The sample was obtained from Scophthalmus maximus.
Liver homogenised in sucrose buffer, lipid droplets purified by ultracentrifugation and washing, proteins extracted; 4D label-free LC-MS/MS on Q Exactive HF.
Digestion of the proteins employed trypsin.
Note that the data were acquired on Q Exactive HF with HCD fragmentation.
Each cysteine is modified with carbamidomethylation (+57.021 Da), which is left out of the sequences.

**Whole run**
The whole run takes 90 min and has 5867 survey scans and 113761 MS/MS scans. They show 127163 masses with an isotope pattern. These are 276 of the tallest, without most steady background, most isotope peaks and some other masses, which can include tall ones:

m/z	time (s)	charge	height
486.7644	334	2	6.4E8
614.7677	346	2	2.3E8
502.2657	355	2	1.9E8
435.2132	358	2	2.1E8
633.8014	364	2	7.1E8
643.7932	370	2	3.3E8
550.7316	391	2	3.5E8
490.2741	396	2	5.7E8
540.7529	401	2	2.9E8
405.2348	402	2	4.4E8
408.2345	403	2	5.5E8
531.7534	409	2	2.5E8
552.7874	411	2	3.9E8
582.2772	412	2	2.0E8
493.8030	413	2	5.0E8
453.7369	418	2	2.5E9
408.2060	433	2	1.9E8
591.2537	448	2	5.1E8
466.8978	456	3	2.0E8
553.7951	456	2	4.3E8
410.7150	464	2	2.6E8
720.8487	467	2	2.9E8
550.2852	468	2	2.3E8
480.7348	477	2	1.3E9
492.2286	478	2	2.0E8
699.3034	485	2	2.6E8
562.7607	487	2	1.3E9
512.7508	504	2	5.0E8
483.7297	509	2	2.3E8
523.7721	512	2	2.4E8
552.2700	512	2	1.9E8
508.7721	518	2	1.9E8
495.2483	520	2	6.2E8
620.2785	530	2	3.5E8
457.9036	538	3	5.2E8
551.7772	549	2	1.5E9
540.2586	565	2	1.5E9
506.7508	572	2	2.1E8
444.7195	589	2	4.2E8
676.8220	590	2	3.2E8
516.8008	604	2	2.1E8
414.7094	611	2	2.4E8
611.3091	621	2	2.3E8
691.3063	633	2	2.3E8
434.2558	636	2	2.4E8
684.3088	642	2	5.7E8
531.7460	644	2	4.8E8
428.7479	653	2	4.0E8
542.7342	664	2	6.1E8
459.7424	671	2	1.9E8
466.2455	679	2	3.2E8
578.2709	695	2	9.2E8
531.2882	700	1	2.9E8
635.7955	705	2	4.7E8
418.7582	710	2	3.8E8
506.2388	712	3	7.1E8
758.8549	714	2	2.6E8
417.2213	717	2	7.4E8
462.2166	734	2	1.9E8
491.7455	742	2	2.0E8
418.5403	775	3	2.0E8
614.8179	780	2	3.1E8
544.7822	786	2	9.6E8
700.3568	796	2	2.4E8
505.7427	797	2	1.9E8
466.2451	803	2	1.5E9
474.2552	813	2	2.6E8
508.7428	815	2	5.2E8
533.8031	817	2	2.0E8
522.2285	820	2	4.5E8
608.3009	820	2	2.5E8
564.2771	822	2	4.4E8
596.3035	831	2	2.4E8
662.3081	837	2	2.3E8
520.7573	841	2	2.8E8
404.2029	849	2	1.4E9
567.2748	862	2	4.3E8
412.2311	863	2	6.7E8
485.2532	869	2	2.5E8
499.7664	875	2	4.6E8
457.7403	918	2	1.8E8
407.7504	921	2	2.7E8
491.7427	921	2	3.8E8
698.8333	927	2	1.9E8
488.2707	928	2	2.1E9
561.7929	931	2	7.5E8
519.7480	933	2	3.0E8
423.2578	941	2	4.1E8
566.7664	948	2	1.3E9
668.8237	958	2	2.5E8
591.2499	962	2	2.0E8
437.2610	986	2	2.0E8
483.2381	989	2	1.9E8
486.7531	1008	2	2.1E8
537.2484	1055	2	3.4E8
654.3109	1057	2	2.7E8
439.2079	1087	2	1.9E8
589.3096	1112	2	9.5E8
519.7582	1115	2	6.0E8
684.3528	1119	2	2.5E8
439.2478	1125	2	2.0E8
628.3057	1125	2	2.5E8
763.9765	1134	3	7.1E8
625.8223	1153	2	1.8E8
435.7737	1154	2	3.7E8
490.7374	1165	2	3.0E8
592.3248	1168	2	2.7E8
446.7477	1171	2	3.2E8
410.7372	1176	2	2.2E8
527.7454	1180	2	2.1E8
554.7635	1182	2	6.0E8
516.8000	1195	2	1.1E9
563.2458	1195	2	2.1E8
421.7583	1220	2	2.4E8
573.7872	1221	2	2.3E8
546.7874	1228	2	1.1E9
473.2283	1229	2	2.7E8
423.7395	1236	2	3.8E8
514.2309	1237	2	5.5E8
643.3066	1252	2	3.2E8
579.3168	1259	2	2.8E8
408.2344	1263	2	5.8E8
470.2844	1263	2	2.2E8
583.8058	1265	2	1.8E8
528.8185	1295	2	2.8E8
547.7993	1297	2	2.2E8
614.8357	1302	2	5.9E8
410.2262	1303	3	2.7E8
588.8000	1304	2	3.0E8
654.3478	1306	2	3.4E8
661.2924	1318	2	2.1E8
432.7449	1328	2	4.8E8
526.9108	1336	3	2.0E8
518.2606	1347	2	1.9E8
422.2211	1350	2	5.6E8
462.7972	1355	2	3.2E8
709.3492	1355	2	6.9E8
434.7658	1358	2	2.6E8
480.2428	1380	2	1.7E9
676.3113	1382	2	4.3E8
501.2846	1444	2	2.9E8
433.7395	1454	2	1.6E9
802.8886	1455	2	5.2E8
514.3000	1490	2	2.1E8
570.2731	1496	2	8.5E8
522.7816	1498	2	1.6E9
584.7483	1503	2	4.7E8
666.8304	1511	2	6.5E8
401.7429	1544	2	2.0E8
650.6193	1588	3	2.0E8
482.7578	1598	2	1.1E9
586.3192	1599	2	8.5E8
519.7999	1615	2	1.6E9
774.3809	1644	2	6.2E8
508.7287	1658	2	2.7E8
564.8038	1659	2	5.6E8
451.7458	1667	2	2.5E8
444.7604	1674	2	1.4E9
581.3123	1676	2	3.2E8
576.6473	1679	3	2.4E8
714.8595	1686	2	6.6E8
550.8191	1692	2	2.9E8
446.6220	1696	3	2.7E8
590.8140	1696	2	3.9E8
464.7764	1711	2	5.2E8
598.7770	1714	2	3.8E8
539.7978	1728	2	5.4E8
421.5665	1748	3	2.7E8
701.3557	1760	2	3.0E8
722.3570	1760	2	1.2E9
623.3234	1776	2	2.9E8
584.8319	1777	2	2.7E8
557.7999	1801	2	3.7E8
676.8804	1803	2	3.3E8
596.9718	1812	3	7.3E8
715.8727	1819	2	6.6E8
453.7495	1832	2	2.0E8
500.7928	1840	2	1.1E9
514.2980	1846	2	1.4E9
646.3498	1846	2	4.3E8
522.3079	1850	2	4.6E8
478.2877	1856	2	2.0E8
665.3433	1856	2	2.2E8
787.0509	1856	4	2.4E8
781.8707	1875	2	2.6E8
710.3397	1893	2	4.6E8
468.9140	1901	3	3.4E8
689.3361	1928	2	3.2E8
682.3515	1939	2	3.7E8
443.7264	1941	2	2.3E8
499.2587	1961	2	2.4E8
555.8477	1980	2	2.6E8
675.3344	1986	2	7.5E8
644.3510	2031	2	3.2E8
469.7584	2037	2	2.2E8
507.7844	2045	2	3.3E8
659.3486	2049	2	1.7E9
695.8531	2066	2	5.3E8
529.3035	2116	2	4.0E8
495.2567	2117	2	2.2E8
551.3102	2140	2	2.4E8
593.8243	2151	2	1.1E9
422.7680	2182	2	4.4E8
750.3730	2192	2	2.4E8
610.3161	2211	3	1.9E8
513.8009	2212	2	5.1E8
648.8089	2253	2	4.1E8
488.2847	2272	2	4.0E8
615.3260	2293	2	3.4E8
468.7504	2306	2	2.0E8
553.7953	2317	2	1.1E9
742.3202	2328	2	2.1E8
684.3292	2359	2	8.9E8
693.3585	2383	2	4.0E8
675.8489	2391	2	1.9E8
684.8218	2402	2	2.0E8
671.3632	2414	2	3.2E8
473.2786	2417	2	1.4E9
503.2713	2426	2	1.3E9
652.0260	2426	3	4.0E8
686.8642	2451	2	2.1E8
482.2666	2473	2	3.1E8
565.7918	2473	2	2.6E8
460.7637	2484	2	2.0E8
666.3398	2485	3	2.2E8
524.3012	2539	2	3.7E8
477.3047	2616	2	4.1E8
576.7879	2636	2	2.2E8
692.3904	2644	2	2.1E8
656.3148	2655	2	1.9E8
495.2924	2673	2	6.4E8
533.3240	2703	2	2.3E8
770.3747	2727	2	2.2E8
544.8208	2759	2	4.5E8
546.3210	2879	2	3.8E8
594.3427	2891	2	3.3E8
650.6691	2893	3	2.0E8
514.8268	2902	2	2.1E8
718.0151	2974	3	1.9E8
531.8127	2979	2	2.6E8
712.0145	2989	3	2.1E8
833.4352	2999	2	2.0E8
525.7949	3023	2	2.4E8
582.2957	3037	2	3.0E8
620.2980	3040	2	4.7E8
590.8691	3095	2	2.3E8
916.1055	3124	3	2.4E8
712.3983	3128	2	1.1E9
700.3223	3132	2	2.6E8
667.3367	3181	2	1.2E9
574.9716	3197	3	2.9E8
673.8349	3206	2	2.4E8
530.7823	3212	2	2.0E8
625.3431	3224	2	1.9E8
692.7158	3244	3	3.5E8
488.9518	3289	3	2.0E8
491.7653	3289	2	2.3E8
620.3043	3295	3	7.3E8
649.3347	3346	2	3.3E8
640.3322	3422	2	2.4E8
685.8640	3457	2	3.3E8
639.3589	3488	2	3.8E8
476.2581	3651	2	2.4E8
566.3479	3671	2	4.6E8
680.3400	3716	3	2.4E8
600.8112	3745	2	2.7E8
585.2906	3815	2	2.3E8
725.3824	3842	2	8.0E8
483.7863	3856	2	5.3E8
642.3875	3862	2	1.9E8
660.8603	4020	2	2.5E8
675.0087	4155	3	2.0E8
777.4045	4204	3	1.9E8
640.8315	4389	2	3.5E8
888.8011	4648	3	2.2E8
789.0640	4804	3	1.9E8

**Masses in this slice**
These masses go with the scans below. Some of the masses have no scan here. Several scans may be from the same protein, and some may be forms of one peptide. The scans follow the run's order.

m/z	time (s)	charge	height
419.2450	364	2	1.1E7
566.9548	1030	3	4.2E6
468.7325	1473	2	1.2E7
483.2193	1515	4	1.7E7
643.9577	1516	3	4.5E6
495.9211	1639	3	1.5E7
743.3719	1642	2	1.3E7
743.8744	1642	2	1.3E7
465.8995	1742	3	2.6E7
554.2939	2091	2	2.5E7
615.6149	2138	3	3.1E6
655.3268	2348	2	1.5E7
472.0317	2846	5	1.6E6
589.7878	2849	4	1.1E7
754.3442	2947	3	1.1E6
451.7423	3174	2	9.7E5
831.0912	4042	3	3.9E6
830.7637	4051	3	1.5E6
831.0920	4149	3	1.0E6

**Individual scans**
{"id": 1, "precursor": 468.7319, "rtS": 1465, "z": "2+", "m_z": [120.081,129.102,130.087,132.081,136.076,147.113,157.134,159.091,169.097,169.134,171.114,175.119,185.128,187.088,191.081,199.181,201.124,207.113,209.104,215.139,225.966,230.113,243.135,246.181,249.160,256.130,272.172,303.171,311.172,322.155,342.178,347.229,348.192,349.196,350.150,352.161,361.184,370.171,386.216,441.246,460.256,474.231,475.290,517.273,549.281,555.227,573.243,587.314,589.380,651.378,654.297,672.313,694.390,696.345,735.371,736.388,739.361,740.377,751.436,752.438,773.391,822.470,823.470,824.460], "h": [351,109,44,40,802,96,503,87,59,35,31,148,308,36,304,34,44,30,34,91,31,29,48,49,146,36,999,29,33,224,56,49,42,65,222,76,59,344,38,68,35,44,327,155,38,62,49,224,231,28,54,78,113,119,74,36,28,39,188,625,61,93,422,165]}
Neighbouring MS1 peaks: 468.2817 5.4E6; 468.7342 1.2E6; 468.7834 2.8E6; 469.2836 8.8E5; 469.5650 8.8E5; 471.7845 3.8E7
Peptide candidates: {"YWISDPR": "near certain"}
Source protein: Sushi domain-containing protein (A0A8D3B9K5)
Peak labels:
- y1, 175.12
- y2, 272.17
- y4, 474.23
- y5, 587.31
- y6, 773.39
- b2, 350.15
- y3-NH3, 370.17
- a2, 322.16
- imm(Y), 136.08
- imm(W), 159.09

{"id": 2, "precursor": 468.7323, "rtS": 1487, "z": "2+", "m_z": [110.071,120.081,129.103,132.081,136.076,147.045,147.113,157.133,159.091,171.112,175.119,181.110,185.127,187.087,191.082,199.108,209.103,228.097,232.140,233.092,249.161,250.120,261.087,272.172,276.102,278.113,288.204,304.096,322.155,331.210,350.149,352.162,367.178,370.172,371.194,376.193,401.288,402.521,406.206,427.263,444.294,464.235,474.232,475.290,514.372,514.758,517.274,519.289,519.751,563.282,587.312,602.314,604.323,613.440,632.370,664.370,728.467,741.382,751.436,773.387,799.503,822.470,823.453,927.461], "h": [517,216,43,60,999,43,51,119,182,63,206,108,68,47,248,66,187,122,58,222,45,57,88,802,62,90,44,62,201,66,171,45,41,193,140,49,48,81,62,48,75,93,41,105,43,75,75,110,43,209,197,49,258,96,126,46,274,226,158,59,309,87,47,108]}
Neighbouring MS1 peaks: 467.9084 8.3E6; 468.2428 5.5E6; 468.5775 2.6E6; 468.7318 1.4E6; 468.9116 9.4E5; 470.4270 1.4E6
The same precursor as scan 1 and at about the same time. The peaks in common include that scan's b2, y1, y2, y4, y5 and y6.
Peptide candidates: {"YWISDPR": "near certain"}
Source protein: Sushi domain-containing protein (A0A8D3B9K5)
Peak labels:
- y1, 175.12
- y2, 272.17
- y4, 474.23
- y5, 587.31
- y6, 773.39
- b2, 350.15
- y3-NH3, 370.17
- a2, 322.16
- imm(Y), 136.08
- imm(W), 159.09
Another precursor seems to contribute: YNPTWHCIVGR/3 at m/z 468.23, with y2 232.14, b2 278.11, y3 331.21, y4 444.29, y5 604.32, y6 741.38, y7 927.46

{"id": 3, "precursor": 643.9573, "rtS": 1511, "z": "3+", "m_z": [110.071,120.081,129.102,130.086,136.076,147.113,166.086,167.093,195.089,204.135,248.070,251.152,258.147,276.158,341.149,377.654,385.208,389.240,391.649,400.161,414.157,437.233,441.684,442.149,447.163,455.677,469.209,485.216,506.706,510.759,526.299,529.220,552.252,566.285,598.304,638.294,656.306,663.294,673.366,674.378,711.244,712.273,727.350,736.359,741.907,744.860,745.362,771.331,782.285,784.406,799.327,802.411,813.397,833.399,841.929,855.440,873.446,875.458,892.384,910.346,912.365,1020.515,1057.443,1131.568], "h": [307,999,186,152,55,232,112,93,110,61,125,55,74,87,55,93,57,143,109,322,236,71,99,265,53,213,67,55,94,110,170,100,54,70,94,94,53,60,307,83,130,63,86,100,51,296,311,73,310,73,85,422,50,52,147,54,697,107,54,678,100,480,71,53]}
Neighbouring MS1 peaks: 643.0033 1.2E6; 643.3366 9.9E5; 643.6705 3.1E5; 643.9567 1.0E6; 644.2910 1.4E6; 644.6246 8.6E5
Peptide candidates: {"SCGHPGDAQFAEFHLEK": "near certain"}
Source protein: Sushi domain-containing protein (A0A8D3B9K5)
Peak labels:
- y1, 147.11
- y2, 276.16
- y3, 389.24
- y4, 526.30
- y5, 673.37
- y6, 802.41
- y7, 873.45
- y7++, 437.23
- y8, 1020.52
- y8++, 510.76
- y13++, 744.86
- y14++, 813.40
- b2, 248.07
- b4, 442.15
- b7, 711.24
- b8, 782.29
- b8++, 391.65
- b9, 910.35
- b9++, 455.68
- b16++, 892.38
- y1-H2O, 129.10
- y1-NH3, 130.09
- y2-H2O, 258.15
- y6-H2O, 784.41
- y7-H2O, 855.44
- b9-NH3++, 447.16
- a4, 414.16
- GH-CO internal, 167.09
- GH internal, 195.09
- HL internal, 251.15
- AEFH internal, 485.22
- imm(H), 110.07
- imm(F), 120.08
- y13++ isotope, 745.36

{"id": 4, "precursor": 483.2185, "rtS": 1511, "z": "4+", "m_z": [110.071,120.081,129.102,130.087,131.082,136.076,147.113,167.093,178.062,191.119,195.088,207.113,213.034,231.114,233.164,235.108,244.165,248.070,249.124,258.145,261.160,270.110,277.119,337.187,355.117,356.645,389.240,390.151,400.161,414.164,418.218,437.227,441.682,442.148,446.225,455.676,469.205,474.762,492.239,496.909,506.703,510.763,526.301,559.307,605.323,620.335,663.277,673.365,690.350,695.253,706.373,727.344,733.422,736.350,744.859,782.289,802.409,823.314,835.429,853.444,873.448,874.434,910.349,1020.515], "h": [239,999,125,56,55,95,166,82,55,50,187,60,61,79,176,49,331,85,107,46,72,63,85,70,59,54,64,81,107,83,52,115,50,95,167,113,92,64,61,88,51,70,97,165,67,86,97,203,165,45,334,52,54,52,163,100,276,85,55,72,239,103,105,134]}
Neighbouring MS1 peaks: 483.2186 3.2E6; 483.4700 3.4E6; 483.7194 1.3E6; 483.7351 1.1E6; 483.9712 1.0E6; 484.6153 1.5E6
The same neutral mass as scan 3, in a different charge state and at about the same time. Shared peaks include scan 3's y4, y5, y6, y7, y7++, y8, y8++ and y13++.
Peptide candidates: {"SCGHPGDAQFAEFHLEK": "near certain"}
Source protein: Sushi domain-containing protein (A0A8D3B9K5)
Peak labels:
- y1, 147.11
- y3, 389.24
- y4, 526.30
- y5, 673.37
- y5++, 337.19
- y6, 802.41
- y7, 873.45
- y7++, 437.23
- y8, 1020.52
- y8++, 510.76
- y13++, 744.86
- y13+++, 496.91
- b2, 248.07
- b4, 442.15
- b8, 782.29
- b9, 910.35
- b9++, 455.68
- y1-H2O, 129.10
- y1-NH3, 130.09
- y2-H2O, 258.15
- y13-NH3++, 736.35
- GH-CO internal, 167.09
- GH internal, 195.09
- EF-CO internal, 249.12
- PGD internal, 270.11
- EF internal, 277.12
- CGH internal, 355.12
- PGDAQ internal, 469.21
- imm(H), 110.07
- imm(F), 120.08

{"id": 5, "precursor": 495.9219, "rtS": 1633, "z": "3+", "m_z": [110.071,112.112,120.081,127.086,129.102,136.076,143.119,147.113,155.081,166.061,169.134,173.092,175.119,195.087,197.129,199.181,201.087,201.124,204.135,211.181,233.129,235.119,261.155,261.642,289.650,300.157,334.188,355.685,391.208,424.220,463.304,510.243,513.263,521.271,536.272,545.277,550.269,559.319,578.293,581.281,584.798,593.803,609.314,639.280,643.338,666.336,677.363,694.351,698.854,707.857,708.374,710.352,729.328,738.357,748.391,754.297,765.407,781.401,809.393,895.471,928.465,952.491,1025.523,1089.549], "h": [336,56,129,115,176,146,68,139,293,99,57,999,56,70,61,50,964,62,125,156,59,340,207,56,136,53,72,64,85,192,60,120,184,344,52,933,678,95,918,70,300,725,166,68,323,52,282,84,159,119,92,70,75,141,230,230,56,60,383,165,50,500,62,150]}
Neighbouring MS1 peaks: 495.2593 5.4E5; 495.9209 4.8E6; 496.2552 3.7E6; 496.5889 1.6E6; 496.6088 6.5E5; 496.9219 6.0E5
Peptide candidates: {"AEVPHGFAVGPYGGK": "near certain"}
Source protein: a variant or close relative of Sushi domain-containing protein (A0A8D3B9K5)
Peak labels:
- y1, 147.11
- y2, 204.14
- y3, 261.16
- y4, 424.22
- y5, 521.27
- y6, 578.29
- y6++, 289.65
- y7, 677.36
- y9, 895.47
- y10, 952.49
- y11, 1089.55
- y11++, 545.28
- y12++, 593.80
- y13++, 643.34
- y14++, 707.86
- b2, 201.09
- b3, 300.16
- b7, 738.36
- b8, 809.39
- y1-H2O, 129.10
- y14-H2O++, 698.85
- a2, 173.09
- a8, 781.40
- GP-CO internal, 127.09
- GP internal, 155.08
- VP-CO internal, 169.13
- HG internal, 195.09
- VP internal, 197.13
- PH internal, 235.12
- VPH internal, 334.19
- VPHG internal, 391.21
- PHGFA internal, 510.24
- PHGFAV internal, 609.31
- imm(H), 110.07
- imm(F), 120.08
- imm(Y), 136.08

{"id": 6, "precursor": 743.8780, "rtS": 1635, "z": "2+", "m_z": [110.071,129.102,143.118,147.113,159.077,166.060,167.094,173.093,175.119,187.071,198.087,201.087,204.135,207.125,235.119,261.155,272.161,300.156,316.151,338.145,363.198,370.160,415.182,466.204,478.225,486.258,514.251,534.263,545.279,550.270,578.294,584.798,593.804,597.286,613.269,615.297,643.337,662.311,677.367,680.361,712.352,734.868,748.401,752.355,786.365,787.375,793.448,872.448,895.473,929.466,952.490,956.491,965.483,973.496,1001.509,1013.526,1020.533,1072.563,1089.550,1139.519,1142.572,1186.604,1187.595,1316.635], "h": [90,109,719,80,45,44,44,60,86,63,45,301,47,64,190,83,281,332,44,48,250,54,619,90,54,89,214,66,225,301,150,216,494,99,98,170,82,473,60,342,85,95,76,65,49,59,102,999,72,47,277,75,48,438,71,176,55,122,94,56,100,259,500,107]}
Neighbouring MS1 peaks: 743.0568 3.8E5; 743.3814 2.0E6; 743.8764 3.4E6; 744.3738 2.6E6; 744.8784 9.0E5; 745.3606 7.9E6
Peptide candidates: {"AEVPHGFAVGPYGGK with an M+1 precursor": "near certain"}
Source protein: a variant or close relative of Sushi domain-containing protein (A0A8D3B9K5)
Peak labels:
- y1, 147.11
- y2, 204.14
- y3, 261.16
- y6, 578.29
- y7, 677.37
- y8, 748.40
- y9, 895.47
- y10, 952.49
- y11, 1089.55
- y11++, 545.28
- y12, 1186.60
- y12++, 593.80
- y13++, 643.34
- b2, 201.09
- b3, 300.16
- b5, 534.26
- b10, 965.48
- y1-H2O, 129.10
- a2, 173.09
- a3, 272.16
- precursor-NH3++, 734.87
- imm(H), 110.07

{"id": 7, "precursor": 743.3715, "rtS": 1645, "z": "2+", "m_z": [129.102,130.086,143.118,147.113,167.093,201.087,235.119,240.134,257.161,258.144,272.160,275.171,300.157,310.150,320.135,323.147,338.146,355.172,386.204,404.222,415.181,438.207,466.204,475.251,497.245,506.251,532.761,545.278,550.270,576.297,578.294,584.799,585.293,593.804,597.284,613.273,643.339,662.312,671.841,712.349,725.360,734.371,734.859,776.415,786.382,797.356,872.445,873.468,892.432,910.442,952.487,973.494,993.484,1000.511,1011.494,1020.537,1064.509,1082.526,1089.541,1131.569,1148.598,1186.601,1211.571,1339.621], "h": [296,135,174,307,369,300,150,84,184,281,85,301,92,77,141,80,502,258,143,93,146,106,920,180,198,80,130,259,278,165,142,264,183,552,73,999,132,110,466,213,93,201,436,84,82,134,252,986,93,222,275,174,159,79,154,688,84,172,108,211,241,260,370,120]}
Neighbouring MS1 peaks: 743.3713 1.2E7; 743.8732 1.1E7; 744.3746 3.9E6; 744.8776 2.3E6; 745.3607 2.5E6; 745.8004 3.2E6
Same neutral mass as scan 5, in a different charge state and at about the same time. The peaks in common include scan 5's b3, y1, y6, y10, y11, y11++, y12++ and y13++.
Peptide candidates: {"AEVPHGFAVGPYGGK": "very likely"}
Source protein: a variant or close relative of Sushi domain-containing protein (A0A8D3B9K5)
Peak labels:
- y1, 147.11
- y6, 578.29
- y10, 952.49
- y11, 1089.54
- y11++, 545.28
- y12, 1186.60
- y12++, 593.80
- y13++, 643.34
- b2, 201.09
- b3, 300.16
- y1-H2O, 129.10
- y1-NH3, 130.09
- y12-NH3++, 585.29
- a3, 272.16
- precursor-H2O++, 734.37
- precursor-NH3++, 734.86

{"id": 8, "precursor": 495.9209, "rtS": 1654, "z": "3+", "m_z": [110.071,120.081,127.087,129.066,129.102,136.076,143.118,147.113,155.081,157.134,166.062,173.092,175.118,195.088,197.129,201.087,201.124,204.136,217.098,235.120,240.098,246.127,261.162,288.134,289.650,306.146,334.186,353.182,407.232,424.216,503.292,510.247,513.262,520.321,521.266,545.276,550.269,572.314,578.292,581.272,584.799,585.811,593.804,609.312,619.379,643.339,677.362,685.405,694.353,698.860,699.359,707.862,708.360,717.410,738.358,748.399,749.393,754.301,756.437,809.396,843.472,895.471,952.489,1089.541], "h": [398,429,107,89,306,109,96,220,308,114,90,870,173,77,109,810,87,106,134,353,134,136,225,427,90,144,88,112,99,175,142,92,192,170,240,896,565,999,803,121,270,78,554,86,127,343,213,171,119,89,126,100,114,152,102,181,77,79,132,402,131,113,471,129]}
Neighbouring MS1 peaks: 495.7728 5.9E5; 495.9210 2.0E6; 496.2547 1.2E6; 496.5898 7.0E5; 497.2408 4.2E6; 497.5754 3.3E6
Same precursor as scan 5 and at about the same time. Recurring here: that scan's y7, y9, y10, y11, y11++, y12++, y13++ and y14++.
Peptide candidates: {"AEVPHGFAVGPYGGK": "near certain"}
Source protein: a variant or close relative of Sushi domain-containing protein (A0A8D3B9K5)
Peak labels:
- y1, 147.11
- y2, 204.14
- y4, 424.22
- y6, 578.29
- y6++, 289.65
- y7, 677.36
- y8, 748.40
- y9, 895.47
- y10, 952.49
- y11, 1089.54
- y11++, 545.28
- y12++, 593.80
- y13++, 643.34
- y14++, 707.86
- b2, 201.09
- b7, 738.36
- b8, 809.40
- y1-H2O, 129.10
- y14-H2O++, 698.86
- a2, 173.09
- GP-CO internal, 127.09
- GP internal, 155.08
- HG internal, 195.09
- VP internal, 197.13
- PH internal, 235.12
- VPH internal, 334.19
- PHGFA internal, 510.25
- PHGFAV internal, 609.31
- imm(H), 110.07
- imm(F), 120.08
- imm(Y), 136.08
- y14-H2O++ isotope, 699.36
- y14++ isotope, 708.36

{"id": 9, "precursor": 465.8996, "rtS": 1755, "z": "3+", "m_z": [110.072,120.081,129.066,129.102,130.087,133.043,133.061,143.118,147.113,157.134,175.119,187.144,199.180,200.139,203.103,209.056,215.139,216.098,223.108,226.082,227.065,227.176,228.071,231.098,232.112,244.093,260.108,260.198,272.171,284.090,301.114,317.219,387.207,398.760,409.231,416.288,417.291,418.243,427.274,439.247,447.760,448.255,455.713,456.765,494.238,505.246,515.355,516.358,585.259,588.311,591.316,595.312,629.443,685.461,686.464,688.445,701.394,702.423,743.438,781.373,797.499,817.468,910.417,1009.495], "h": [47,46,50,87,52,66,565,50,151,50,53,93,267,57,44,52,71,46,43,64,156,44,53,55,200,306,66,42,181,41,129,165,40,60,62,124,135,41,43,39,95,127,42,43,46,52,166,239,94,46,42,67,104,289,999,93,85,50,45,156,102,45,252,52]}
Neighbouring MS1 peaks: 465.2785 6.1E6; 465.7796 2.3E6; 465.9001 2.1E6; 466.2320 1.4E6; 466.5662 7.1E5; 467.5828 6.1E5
Peptide candidates: {"LLCVEGEWHPR": "near certain"}
Source protein: Sushi domain-containing protein (A0A8D3B9K5)
Peak labels:
- y1, 175.12
- y2, 272.17
- y3, 409.23
- y4, 595.31
- y6, 781.37
- y7, 910.42
- y7++, 455.71
- y8, 1009.50
- y8++, 505.25
- y9++, 585.26
- b2, 227.18
- b3, 387.21
- a2, 199.18
- imm(H), 110.07
- imm(C(cam)), 133.04
Another precursor seems to contribute: DQGIVVGIK/2 at m/z 464.78, with y1 147.11, b2 244.09, y2 260.20, b3 301.11, y3 317.22, y4 416.29, y5 515.36, y7 685.46

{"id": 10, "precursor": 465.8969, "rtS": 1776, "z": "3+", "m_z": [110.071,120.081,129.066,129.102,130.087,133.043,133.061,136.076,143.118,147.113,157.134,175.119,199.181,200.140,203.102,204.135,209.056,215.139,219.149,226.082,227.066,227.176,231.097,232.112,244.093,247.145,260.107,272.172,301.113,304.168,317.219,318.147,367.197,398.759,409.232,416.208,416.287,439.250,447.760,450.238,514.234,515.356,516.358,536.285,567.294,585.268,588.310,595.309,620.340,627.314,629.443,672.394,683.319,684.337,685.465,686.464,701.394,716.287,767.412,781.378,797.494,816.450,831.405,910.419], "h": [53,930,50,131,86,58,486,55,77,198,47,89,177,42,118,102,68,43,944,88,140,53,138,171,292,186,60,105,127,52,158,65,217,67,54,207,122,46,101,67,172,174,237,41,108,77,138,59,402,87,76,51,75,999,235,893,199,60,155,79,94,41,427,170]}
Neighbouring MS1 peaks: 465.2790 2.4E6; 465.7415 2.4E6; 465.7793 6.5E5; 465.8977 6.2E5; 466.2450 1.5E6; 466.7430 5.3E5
Same precursor as scan 9 and at about the same time. Recurring here: scan 9's b2, y1, y2, y3, y4, y6, y7 and y9++.
Peptide candidates: {"LLCVEGEWHPR": "very likely"}
Source protein: Sushi domain-containing protein (A0A8D3B9K5)
Peak labels:
- y1, 175.12
- y2, 272.17
- y3, 409.23
- y4, 595.31
- y6, 781.38
- y7, 910.42
- y9++, 585.27
- b2, 227.18
- a2, 199.18
- imm(H), 110.07
- imm(C(cam)), 133.04
Another precursor seems to contribute: DQGIVVGIK/2 at m/z 464.78, with y1 147.11, b2 244.09, b3 301.11, y3 317.22, y4 416.29, y5 515.36, y7 685.47

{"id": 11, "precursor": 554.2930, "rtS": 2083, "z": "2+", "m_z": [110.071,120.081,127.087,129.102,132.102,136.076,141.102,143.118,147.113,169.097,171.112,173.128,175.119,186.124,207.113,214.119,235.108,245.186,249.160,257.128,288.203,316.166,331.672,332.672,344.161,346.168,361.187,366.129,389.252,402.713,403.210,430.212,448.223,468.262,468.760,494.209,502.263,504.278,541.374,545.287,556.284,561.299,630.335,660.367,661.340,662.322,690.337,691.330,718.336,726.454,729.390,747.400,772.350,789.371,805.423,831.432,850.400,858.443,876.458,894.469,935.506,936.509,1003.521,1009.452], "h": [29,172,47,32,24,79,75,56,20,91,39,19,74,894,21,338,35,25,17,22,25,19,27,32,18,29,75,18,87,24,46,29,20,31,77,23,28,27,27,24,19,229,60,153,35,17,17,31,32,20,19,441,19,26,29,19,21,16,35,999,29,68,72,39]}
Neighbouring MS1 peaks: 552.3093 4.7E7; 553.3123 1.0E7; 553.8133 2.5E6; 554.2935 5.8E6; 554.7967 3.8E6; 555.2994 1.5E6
Peptide candidates: {"NVFSVGDTIR": "near certain"}
Source protein: Sushi domain-containing protein (A0A8D3B9K5)
Peak labels:
- y1, 175.12
- y2, 288.20
- y3, 389.25
- y4, 504.28
- y5, 561.30
- y6, 660.37
- y7, 747.40
- y8, 894.47
- b2, 214.12
- b3, 361.19
- b4, 448.22
- y7-H2O, 729.39
- y8-H2O, 876.46
- b3-NH3, 344.16
- b4-H2O, 430.21
- a2, 186.12
- precursor-H2O++, 545.29
- FS-CO internal, 207.11
- FS internal, 235.11
- imm(F), 120.08

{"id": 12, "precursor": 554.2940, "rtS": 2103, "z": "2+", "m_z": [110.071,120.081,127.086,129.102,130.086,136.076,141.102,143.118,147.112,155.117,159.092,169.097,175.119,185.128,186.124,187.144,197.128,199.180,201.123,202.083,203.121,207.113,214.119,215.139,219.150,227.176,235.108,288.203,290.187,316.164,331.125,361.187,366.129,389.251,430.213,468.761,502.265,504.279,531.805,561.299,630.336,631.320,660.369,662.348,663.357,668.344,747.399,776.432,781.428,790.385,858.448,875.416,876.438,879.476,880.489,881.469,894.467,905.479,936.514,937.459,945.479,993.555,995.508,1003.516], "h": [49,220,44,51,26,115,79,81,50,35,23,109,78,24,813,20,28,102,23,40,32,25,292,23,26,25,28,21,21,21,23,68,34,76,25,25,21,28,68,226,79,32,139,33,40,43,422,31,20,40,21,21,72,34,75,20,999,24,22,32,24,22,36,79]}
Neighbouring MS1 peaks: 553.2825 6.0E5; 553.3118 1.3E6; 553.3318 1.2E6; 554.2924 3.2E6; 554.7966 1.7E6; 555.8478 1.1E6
The same precursor as scan 11 and at about the same time. Shared peaks include that scan's y1, y2, y3, y4, y5, y6, y7 and y8.
Peptide candidates: {"NVFSVGDTIR": "near certain"}
Source protein: Sushi domain-containing protein (A0A8D3B9K5)
Peak labels:
- y1, 175.12
- y2, 288.20
- y3, 389.25
- y4, 504.28
- y5, 561.30
- y6, 660.37
- y7, 747.40
- y8, 894.47
- b2, 214.12
- b3, 361.19
- a2, 186.12
- TI-CO internal, 187.14
- TI-H2O internal, 197.13
- FS-CO internal, 207.11
- TI internal, 215.14
- FS internal, 235.11
- imm(F), 120.08

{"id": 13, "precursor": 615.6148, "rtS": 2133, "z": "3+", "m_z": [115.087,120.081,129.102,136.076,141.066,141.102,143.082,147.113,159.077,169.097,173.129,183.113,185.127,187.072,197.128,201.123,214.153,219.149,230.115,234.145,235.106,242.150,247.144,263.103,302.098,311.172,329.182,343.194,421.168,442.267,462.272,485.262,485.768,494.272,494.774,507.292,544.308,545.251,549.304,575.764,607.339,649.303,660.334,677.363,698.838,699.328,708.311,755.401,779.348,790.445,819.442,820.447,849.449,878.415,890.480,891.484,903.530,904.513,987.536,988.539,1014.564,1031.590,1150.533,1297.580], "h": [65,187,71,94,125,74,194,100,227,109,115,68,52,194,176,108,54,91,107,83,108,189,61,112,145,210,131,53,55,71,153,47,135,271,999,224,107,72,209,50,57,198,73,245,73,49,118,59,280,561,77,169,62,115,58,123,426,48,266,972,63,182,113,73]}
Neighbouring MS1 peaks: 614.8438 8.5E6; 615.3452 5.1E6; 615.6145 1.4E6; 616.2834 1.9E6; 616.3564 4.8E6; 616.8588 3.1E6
Peptide candidates: {"GEDFVFGSQVAYTCHK": "near certain"}
Source protein: Sushi domain-containing protein (A0A8D3B9K5)
Peak labels:
- y1, 147.11
- y4, 545.25
- y5, 708.31
- y6, 779.35
- y7, 878.42
- y10, 1150.53
- y10++, 575.76
- y11, 1297.58
- y11++, 649.30
- y12++, 698.84
- b2, 187.07
- b3, 302.10
- y1-H2O, 129.10
- a2, 159.08
- imm(F), 120.08
- imm(Y), 136.08
Another precursor seems to contribute: VTQILQSPAFK/2 at m/z 616.36, with b2 201.12, b3 329.18, b4 442.27, y4 462.27, y5 549.30, y6 677.36, y7 790.45, y8 903.53, y9 1031.59

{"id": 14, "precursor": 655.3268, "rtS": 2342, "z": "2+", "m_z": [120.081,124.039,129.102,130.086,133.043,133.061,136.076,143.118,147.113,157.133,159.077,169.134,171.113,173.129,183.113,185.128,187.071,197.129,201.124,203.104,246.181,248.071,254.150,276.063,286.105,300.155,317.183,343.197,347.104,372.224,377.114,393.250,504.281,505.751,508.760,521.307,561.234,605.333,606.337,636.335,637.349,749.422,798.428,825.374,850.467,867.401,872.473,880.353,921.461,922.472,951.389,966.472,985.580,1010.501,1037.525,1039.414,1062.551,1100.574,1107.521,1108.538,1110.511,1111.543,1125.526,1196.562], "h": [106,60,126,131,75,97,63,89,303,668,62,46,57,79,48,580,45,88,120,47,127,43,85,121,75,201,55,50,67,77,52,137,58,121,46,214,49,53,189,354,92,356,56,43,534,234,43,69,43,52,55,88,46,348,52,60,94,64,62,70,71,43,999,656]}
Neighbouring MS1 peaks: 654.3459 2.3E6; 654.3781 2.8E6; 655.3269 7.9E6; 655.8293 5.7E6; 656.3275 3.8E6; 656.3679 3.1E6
Peptide candidates: {"IADCTLDQFVK": "near certain"}
Source protein: Sushi domain-containing protein (A0A8D3B9K5)
Peak labels:
- y1, 147.11
- y2, 246.18
- y3, 393.25
- y4, 521.31
- y5, 636.34
- y6, 749.42
- y7, 850.47
- y8, 1010.50
- y8++, 505.75
- y9, 1125.53
- y10, 1196.56
- b2, 185.13
- b3, 300.16
- b5, 561.23
- y1-H2O, 129.10
- y1-NH3, 130.09
- y4-NH3, 504.28
- y9-H2O, 1107.52
- a2, 157.13
- AD-CO internal, 159.08
- AD internal, 187.07
- DC-CO internal, 248.07
- DC internal, 276.06
- ADC internal, 347.10
- DCT internal, 377.11
- imm(F), 120.08
- imm(C(cam)), 133.04

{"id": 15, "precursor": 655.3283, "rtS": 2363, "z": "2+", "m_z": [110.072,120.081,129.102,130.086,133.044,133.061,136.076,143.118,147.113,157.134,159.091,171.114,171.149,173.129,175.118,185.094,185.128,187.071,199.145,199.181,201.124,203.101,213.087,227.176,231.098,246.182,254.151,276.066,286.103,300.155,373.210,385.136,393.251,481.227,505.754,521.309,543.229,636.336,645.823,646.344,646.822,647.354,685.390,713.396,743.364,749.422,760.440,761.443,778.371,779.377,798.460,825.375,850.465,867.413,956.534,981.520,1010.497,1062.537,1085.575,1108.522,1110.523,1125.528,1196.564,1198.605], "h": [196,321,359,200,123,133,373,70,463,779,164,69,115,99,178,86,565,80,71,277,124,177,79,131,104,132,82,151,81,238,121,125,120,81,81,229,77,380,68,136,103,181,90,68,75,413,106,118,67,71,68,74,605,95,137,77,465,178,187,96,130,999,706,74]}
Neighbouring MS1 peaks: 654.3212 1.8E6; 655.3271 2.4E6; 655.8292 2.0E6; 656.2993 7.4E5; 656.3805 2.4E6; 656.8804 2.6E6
The same precursor as scan 14 and at about the same time. The peaks in common include scan 14's y4, y5, y6, y7, y8, y8++, y9 and y10.
Peptide candidates: {"IADCTLDQFVK": "near certain"}
Source protein: Sushi domain-containing protein (A0A8D3B9K5)
Peak labels:
- y1, 147.11
- y2, 246.18
- y3, 393.25
- y4, 521.31
- y5, 636.34
- y6, 749.42
- y7, 850.47
- y8, 1010.50
- y8++, 505.75
- y9, 1125.53
- y10, 1196.56
- b2, 185.13
- b3, 300.16
- y1-H2O, 129.10
- y1-NH3, 130.09
- b5-H2O, 543.23
- a2, 157.13
- AD internal, 187.07
- DC internal, 276.07
- imm(F), 120.08
- imm(C(cam)), 133.04

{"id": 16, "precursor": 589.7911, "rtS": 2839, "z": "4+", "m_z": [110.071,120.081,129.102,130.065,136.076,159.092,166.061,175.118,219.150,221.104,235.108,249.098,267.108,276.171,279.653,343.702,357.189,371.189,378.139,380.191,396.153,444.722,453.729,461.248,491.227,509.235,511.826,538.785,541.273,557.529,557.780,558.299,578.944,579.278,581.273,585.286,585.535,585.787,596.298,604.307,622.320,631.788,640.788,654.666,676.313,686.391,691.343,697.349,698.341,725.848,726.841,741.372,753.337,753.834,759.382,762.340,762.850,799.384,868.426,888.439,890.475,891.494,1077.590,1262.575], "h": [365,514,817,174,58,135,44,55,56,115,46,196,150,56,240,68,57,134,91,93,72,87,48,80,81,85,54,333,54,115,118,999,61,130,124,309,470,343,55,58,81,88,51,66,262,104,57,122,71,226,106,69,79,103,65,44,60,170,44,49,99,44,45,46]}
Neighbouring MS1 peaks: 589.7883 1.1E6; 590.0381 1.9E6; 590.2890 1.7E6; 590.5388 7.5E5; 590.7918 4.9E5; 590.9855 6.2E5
Peptide candidates: {"EHEILHFVCDWGFKPTQGR": "near certain"}
Source protein: Sushi domain-containing protein (A0A8D3B9K5)
Peak labels:
- y1, 175.12
- y4, 461.25
- y5, 558.30
- y5++, 279.65
- y6, 686.39
- y6++, 343.70
- y8, 890.48
- y9++, 538.79
- y10++, 596.30
- y11++, 676.31
- y12++, 725.85
- y13++, 799.38
- y14+++, 578.94
- y17+++, 697.35
- y18++++, 557.53
- b2, 267.11
- b3, 396.15
- b4, 509.24
- b5, 622.32
- b6, 759.38
- b6++, 380.19
- b7++, 453.73
- b10++, 640.79
- b12++, 762.34
- y5-NH3, 541.27
- b2-H2O, 249.10
- b3-H2O, 378.14
- b4-H2O, 491.23
- b5-H2O, 604.31
- b6-H2O, 741.37
- b6-H2O++, 371.19
- b7-H2O, 888.44
- b7-H2O++, 444.72
- b10-H2O, 1262.58
- b10-H2O++, 631.79
- b12-H2O++, 753.34
- precursor-H2O++++, 585.29
- precursor-NH3++++, 585.54
- FK internal, 276.17
- imm(H), 110.07
- imm(F), 120.08
- imm(W), 159.09
- y18++++ isotope, 557.78
- precursor-NH3++++ isotope, 585.79
- b12-H2O++ isotope, 753.83

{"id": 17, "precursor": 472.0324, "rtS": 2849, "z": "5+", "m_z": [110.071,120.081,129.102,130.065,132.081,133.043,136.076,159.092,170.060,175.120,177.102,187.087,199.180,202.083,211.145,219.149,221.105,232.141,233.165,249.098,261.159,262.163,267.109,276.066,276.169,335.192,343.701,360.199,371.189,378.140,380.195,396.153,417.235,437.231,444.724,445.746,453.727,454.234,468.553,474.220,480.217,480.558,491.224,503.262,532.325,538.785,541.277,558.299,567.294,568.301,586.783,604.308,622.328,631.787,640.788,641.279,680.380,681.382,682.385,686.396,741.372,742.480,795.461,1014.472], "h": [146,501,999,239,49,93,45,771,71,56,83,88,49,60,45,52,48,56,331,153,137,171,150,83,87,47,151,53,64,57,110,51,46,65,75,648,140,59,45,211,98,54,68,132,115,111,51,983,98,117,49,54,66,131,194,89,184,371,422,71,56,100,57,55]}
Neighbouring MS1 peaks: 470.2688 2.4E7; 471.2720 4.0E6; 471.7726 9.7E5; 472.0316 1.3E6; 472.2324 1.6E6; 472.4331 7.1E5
The same neutral mass as scan 16, at another charge and at about the same time. Recurring here: scan 16's b6++, b7++, b10++, y1, y5, y6, y6++ and y9++.
Peptide candidates: {"EHEILHFVCDWGFKPTQGR": "near certain"}
Source protein: Sushi domain-containing protein (A0A8D3B9K5)
Peak labels:
- y1, 175.12
- y2, 232.14
- y3, 360.20
- y5, 558.30
- y6, 686.40
- y6++, 343.70
- y7++, 417.24
- y8++, 445.75
- y9++, 538.79
- b2, 267.11
- b3, 396.15
- b5, 622.33
- b6++, 380.20
- b7++, 453.73
- b8++, 503.26
- b10++, 640.79
- y5-NH3, 541.28
- y6-NH3++, 335.19
- y8-NH3++, 437.23
- b2-H2O, 249.10
- b3-H2O, 378.14
- b4-H2O, 491.22
- b5-H2O, 604.31
- b6-H2O, 741.37
- b6-H2O++, 371.19
- b7-H2O++, 444.72
- b10-H2O++, 631.79
- CD internal, 276.07
- FK internal, 276.17
- imm(H), 110.07
- imm(F), 120.08
- imm(C(cam)), 133.04
- imm(W), 159.09

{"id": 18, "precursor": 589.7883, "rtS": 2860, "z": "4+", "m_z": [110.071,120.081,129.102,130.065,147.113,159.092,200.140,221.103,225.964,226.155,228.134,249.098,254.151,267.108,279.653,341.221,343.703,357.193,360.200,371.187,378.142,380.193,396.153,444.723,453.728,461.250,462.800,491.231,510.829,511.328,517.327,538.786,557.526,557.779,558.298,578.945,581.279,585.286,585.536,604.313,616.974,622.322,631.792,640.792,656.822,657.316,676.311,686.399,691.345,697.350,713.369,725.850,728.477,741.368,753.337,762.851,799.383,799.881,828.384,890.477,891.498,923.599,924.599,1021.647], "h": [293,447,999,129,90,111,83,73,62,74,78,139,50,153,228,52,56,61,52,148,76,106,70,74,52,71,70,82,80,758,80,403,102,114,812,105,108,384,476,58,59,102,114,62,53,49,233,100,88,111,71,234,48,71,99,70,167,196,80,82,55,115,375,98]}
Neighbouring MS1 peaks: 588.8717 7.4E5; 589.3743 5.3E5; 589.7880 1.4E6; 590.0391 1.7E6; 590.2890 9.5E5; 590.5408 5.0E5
The same neutral mass as scan 17, at another charge and at about the same time. Recurring here: that scan's b6++, b7++, b10++, y3, y5, y6, y6++ and y9++.
Peptide candidates: {"EHEILHFVCDWGFKPTQGR": "near certain"}
Source protein: Sushi domain-containing protein (A0A8D3B9K5)
Peak labels:
- y3, 360.20
- y4, 461.25
- y5, 558.30
- y5++, 279.65
- y6, 686.40
- y6++, 343.70
- y8, 890.48
- y9++, 538.79
- y11++, 676.31
- y12++, 725.85
- y13++, 799.38
- y14+++, 578.95
- y17+++, 697.35
- y18++++, 557.53
- b2, 267.11
- b3, 396.15
- b5, 622.32
- b6++, 380.19
- b7++, 453.73
- b10++, 640.79
- b2-H2O, 249.10
- b3-H2O, 378.14
- b4-H2O, 491.23
- b5-H2O, 604.31
- b6-H2O, 741.37
- b6-H2O++, 371.19
- b7-H2O++, 444.72
- b10-H2O++, 631.79
- b12-H2O++, 753.34
- precursor-H2O++++, 585.29
- precursor-NH3++++, 585.54
- KP internal, 226.16
- imm(H), 110.07
- imm(F), 120.08
- imm(W), 159.09
- y18++++ isotope, 557.78
- y13++ isotope, 799.88

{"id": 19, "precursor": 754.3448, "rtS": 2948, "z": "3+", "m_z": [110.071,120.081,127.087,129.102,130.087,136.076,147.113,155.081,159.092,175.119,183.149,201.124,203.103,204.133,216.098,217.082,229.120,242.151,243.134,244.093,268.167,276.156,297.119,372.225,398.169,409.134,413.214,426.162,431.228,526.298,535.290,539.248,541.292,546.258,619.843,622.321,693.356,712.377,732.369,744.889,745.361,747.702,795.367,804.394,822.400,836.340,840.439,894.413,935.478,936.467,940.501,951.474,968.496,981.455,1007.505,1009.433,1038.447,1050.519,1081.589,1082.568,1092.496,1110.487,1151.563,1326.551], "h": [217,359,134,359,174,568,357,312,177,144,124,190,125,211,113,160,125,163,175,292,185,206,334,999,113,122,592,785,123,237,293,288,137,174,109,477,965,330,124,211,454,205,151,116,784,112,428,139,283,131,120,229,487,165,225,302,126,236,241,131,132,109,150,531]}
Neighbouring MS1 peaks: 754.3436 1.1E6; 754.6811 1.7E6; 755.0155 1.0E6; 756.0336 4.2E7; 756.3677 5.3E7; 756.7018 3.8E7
Peptide candidates: {"GPLYDSNFDTTDLEASYPAGK": "near certain"}
Source protein: Sushi domain-containing protein (A0A8D3B9K5)
Peak labels:
- y1, 147.11
- y2, 204.13
- y4, 372.23
- y5, 535.29
- y6, 622.32
- y7, 693.36
- y8, 822.40
- y9, 935.48
- y10, 1050.52
- y11, 1151.56
- b2, 155.08
- b3, 268.17
- b4, 431.23
- b5, 546.26
- b8, 894.41
- b9, 1009.43
- b10, 1110.49
- b12, 1326.55
- y1-H2O, 129.10
- y1-NH3, 130.09
- y8-H2O, 804.39
- b4-H2O, 413.21
- a2, 127.09
- DL-CO internal, 201.12
- TT internal, 203.10
- DT internal, 217.08
- DL internal, 229.12
- LE internal, 243.13
- imm(F), 120.08
- imm(Y), 136.08

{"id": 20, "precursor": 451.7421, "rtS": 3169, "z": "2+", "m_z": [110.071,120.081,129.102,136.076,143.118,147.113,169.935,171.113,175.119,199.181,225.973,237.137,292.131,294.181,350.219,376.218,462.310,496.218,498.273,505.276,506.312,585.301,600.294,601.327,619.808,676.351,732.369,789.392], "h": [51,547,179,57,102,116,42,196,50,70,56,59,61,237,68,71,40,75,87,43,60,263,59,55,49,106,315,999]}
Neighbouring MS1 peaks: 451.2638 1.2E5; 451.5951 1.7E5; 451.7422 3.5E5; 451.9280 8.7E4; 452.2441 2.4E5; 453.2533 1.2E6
Peptide candidates: {"IGFSGFFK": "near certain"}
Source protein: Sushi domain-containing protein (A0A8D3B9K5)
Peak labels:
- y1, 147.11
- y2, 294.18
- y4, 498.27
- y5, 585.30
- y6, 732.37
- y7, 789.39
- b2, 171.11
- y1-H2O, 129.10
- a2, 143.12
- GFS internal, 292.13
- imm(F), 120.08

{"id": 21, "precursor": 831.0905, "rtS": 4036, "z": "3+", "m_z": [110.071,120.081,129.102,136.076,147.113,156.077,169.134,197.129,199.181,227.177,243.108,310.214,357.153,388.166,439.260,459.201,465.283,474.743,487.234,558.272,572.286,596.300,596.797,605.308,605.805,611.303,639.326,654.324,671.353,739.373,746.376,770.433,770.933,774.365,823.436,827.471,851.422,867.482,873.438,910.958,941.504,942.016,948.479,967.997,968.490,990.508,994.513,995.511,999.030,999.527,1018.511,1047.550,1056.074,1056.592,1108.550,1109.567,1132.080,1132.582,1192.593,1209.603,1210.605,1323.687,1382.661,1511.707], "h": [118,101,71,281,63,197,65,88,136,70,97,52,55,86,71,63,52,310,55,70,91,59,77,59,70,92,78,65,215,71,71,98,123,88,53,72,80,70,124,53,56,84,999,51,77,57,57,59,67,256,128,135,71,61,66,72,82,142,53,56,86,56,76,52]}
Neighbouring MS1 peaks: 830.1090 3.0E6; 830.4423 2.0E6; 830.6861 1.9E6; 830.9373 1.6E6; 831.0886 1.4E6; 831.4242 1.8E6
Peptide candidates: {"AINCLVPVIEN(deam)GYVPGNIQEYK": "very likely"}
Source protein: Sushi domain-containing protein (A0A8D3B9K5)
Peak labels:
- y1, 147.11
- y7, 851.42
- y8, 948.48
- y8++, 474.74
- y9, 1047.55
- y10, 1210.61
- y10++, 605.81
- y12, 1382.66
- y13, 1511.71
- y16++, 910.96
- b4, 459.20
- b5, 572.29
- b6, 671.35
- b8, 867.48
- y1-H2O, 129.10
- y10-H2O, 1192.59
- y10-H2O++, 596.80
- b6-NH3, 654.32
- VP-CO internal, 169.13
- VP internal, 197.13
- LVP internal, 310.21
- INC internal, 388.17
- NCLV internal, 487.23
- PVIEN(deam)G internal, 611.30
- imm(Y), 136.08

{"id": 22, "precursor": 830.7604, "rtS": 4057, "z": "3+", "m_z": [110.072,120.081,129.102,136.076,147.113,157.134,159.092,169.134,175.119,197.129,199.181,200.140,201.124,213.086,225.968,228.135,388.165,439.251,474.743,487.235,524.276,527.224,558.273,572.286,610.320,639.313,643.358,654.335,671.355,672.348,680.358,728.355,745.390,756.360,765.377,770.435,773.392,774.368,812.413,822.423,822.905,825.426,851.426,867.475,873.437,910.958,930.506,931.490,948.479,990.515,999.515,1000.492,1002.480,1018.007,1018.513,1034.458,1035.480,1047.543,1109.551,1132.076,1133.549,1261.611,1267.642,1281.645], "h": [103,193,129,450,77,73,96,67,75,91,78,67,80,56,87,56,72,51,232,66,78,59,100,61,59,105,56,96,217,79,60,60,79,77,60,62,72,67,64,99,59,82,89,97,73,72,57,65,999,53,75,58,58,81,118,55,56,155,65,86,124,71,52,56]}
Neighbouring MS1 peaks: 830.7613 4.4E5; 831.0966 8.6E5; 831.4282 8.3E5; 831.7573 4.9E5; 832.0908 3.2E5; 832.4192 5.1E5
Relative to scan 21, the neutral mass is about 0.99 Da lighter. Shared peaks include scan 21's b5, b6, b8, y1, y7, y8, y8++ and y9.
Peptide candidates: {"AINCLVPVIENGYVPGNIQEYK": "very likely"}
Source protein: Sushi domain-containing protein (A0A8D3B9K5)
Peak labels:
- y1, 147.11
- y5, 680.36
- y7, 851.43
- y8, 948.48
- y8++, 474.74
- y9, 1047.54
- y9++, 524.28
- y11, 1267.64
- b5, 572.29
- b6, 671.36
- b8, 867.48
- y1-H2O, 129.10
- a2, 157.13
- a6, 643.36
- VP-CO internal, 169.13
- VP internal, 197.13
- IN-CO internal, 200.14
- IN internal, 228.14
- INC internal, 388.17
- NCLV internal, 487.24
- PVIENG internal, 610.32
- PGNIQE internal, 639.31
- imm(Y), 136.08

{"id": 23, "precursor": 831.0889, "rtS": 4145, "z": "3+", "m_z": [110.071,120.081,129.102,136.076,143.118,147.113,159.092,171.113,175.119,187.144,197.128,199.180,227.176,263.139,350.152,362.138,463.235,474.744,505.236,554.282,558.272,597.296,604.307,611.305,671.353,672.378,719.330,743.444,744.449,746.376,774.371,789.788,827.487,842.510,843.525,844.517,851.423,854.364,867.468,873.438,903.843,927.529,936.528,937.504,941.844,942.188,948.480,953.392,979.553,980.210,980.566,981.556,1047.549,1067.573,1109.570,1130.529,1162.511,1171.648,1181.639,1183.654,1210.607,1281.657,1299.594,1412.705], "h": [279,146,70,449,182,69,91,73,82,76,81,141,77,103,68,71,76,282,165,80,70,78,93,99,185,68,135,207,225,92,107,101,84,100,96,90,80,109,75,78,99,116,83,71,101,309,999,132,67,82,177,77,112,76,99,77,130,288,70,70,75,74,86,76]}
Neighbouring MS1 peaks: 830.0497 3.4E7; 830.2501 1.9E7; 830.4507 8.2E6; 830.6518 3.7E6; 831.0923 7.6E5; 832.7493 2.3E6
Same precursor as scan 21, but 2 min later. The peaks in common include scan 21's b6, b8, y1, y7, y8, y8++, y9 and y10.
Peptide candidates: {"AINCLVPVIEN(deam)GYVPGNIQEYK": "very likely"}
Source protein: Sushi domain-containing protein (A0A8D3B9K5)
Peak labels:
- y1, 147.11
- y7, 851.42
- y8, 948.48
- y8++, 474.74
- y9, 1047.55
- y10, 1210.61
- b6, 671.35
- b8, 867.47
- b9, 980.57
- b12, 1281.66
- y1-H2O, 129.10
- y10-NH3++, 597.30
- b5-H2O, 554.28
- PVIEN(deam)G internal, 611.31
- imm(Y), 136.08

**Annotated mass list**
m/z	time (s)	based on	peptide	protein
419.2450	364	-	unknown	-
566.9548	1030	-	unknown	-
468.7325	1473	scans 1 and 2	YWISDPR	Sushi domain-containing protein (A0A8D3B9K5)
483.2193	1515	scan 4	SCGHPGDAQFAEFHLEK	Sushi domain-containing protein (A0A8D3B9K5)
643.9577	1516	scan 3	SCGHPGDAQFAEFHLEK	Sushi domain-containing protein (A0A8D3B9K5)
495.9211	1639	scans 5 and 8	AEVPHGFAVGPYGGK	a variant or close relative of Sushi domain-containing protein (A0A8D3B9K5)
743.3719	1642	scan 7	AEVPHGFAVGPYGGK	a variant or close relative of Sushi domain-containing protein (A0A8D3B9K5)
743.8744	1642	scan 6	AEVPHGFAVGPYGGK with an M+1 precursor	a variant or close relative of Sushi domain-containing protein (A0A8D3B9K5)
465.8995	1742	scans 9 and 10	LLCVEGEWHPR	Sushi domain-containing protein (A0A8D3B9K5)
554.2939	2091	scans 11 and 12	NVFSVGDTIR	Sushi domain-containing protein (A0A8D3B9K5)
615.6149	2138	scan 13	GEDFVFGSQVAYTCHK	Sushi domain-containing protein (A0A8D3B9K5)
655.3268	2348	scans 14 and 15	IADCTLDQFVK	Sushi domain-containing protein (A0A8D3B9K5)
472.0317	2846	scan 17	EHEILHFVCDWGFKPTQGR	Sushi domain-containing protein (A0A8D3B9K5)
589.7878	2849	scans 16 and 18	EHEILHFVCDWGFKPTQGR	Sushi domain-containing protein (A0A8D3B9K5)
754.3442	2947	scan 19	GPLYDSNFDTTDLEASYPAGK	Sushi domain-containing protein (A0A8D3B9K5)
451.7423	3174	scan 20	IGFSGFFK	Sushi domain-containing protein (A0A8D3B9K5)
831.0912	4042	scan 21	AINCLVPVIEN(deam)GYVPGNIQEYK	Sushi domain-containing protein (A0A8D3B9K5)
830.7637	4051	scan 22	AINCLVPVIENGYVPGNIQEYK	Sushi domain-containing protein (A0A8D3B9K5)
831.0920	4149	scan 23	AINCLVPVIEN(deam)GYVPGNIQEYK	Sushi domain-containing protein (A0A8D3B9K5)

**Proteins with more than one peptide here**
- Scans 1, 2, 3, 4, 5, 6, 7, 8, 9, 10, 11, 12, 13, 14, 15, 16, 17, 18, 19, 20, 21, 22 and 23: 11 peptides of Sushi domain-containing protein (A0A8D3B9K5) or of its close relatives.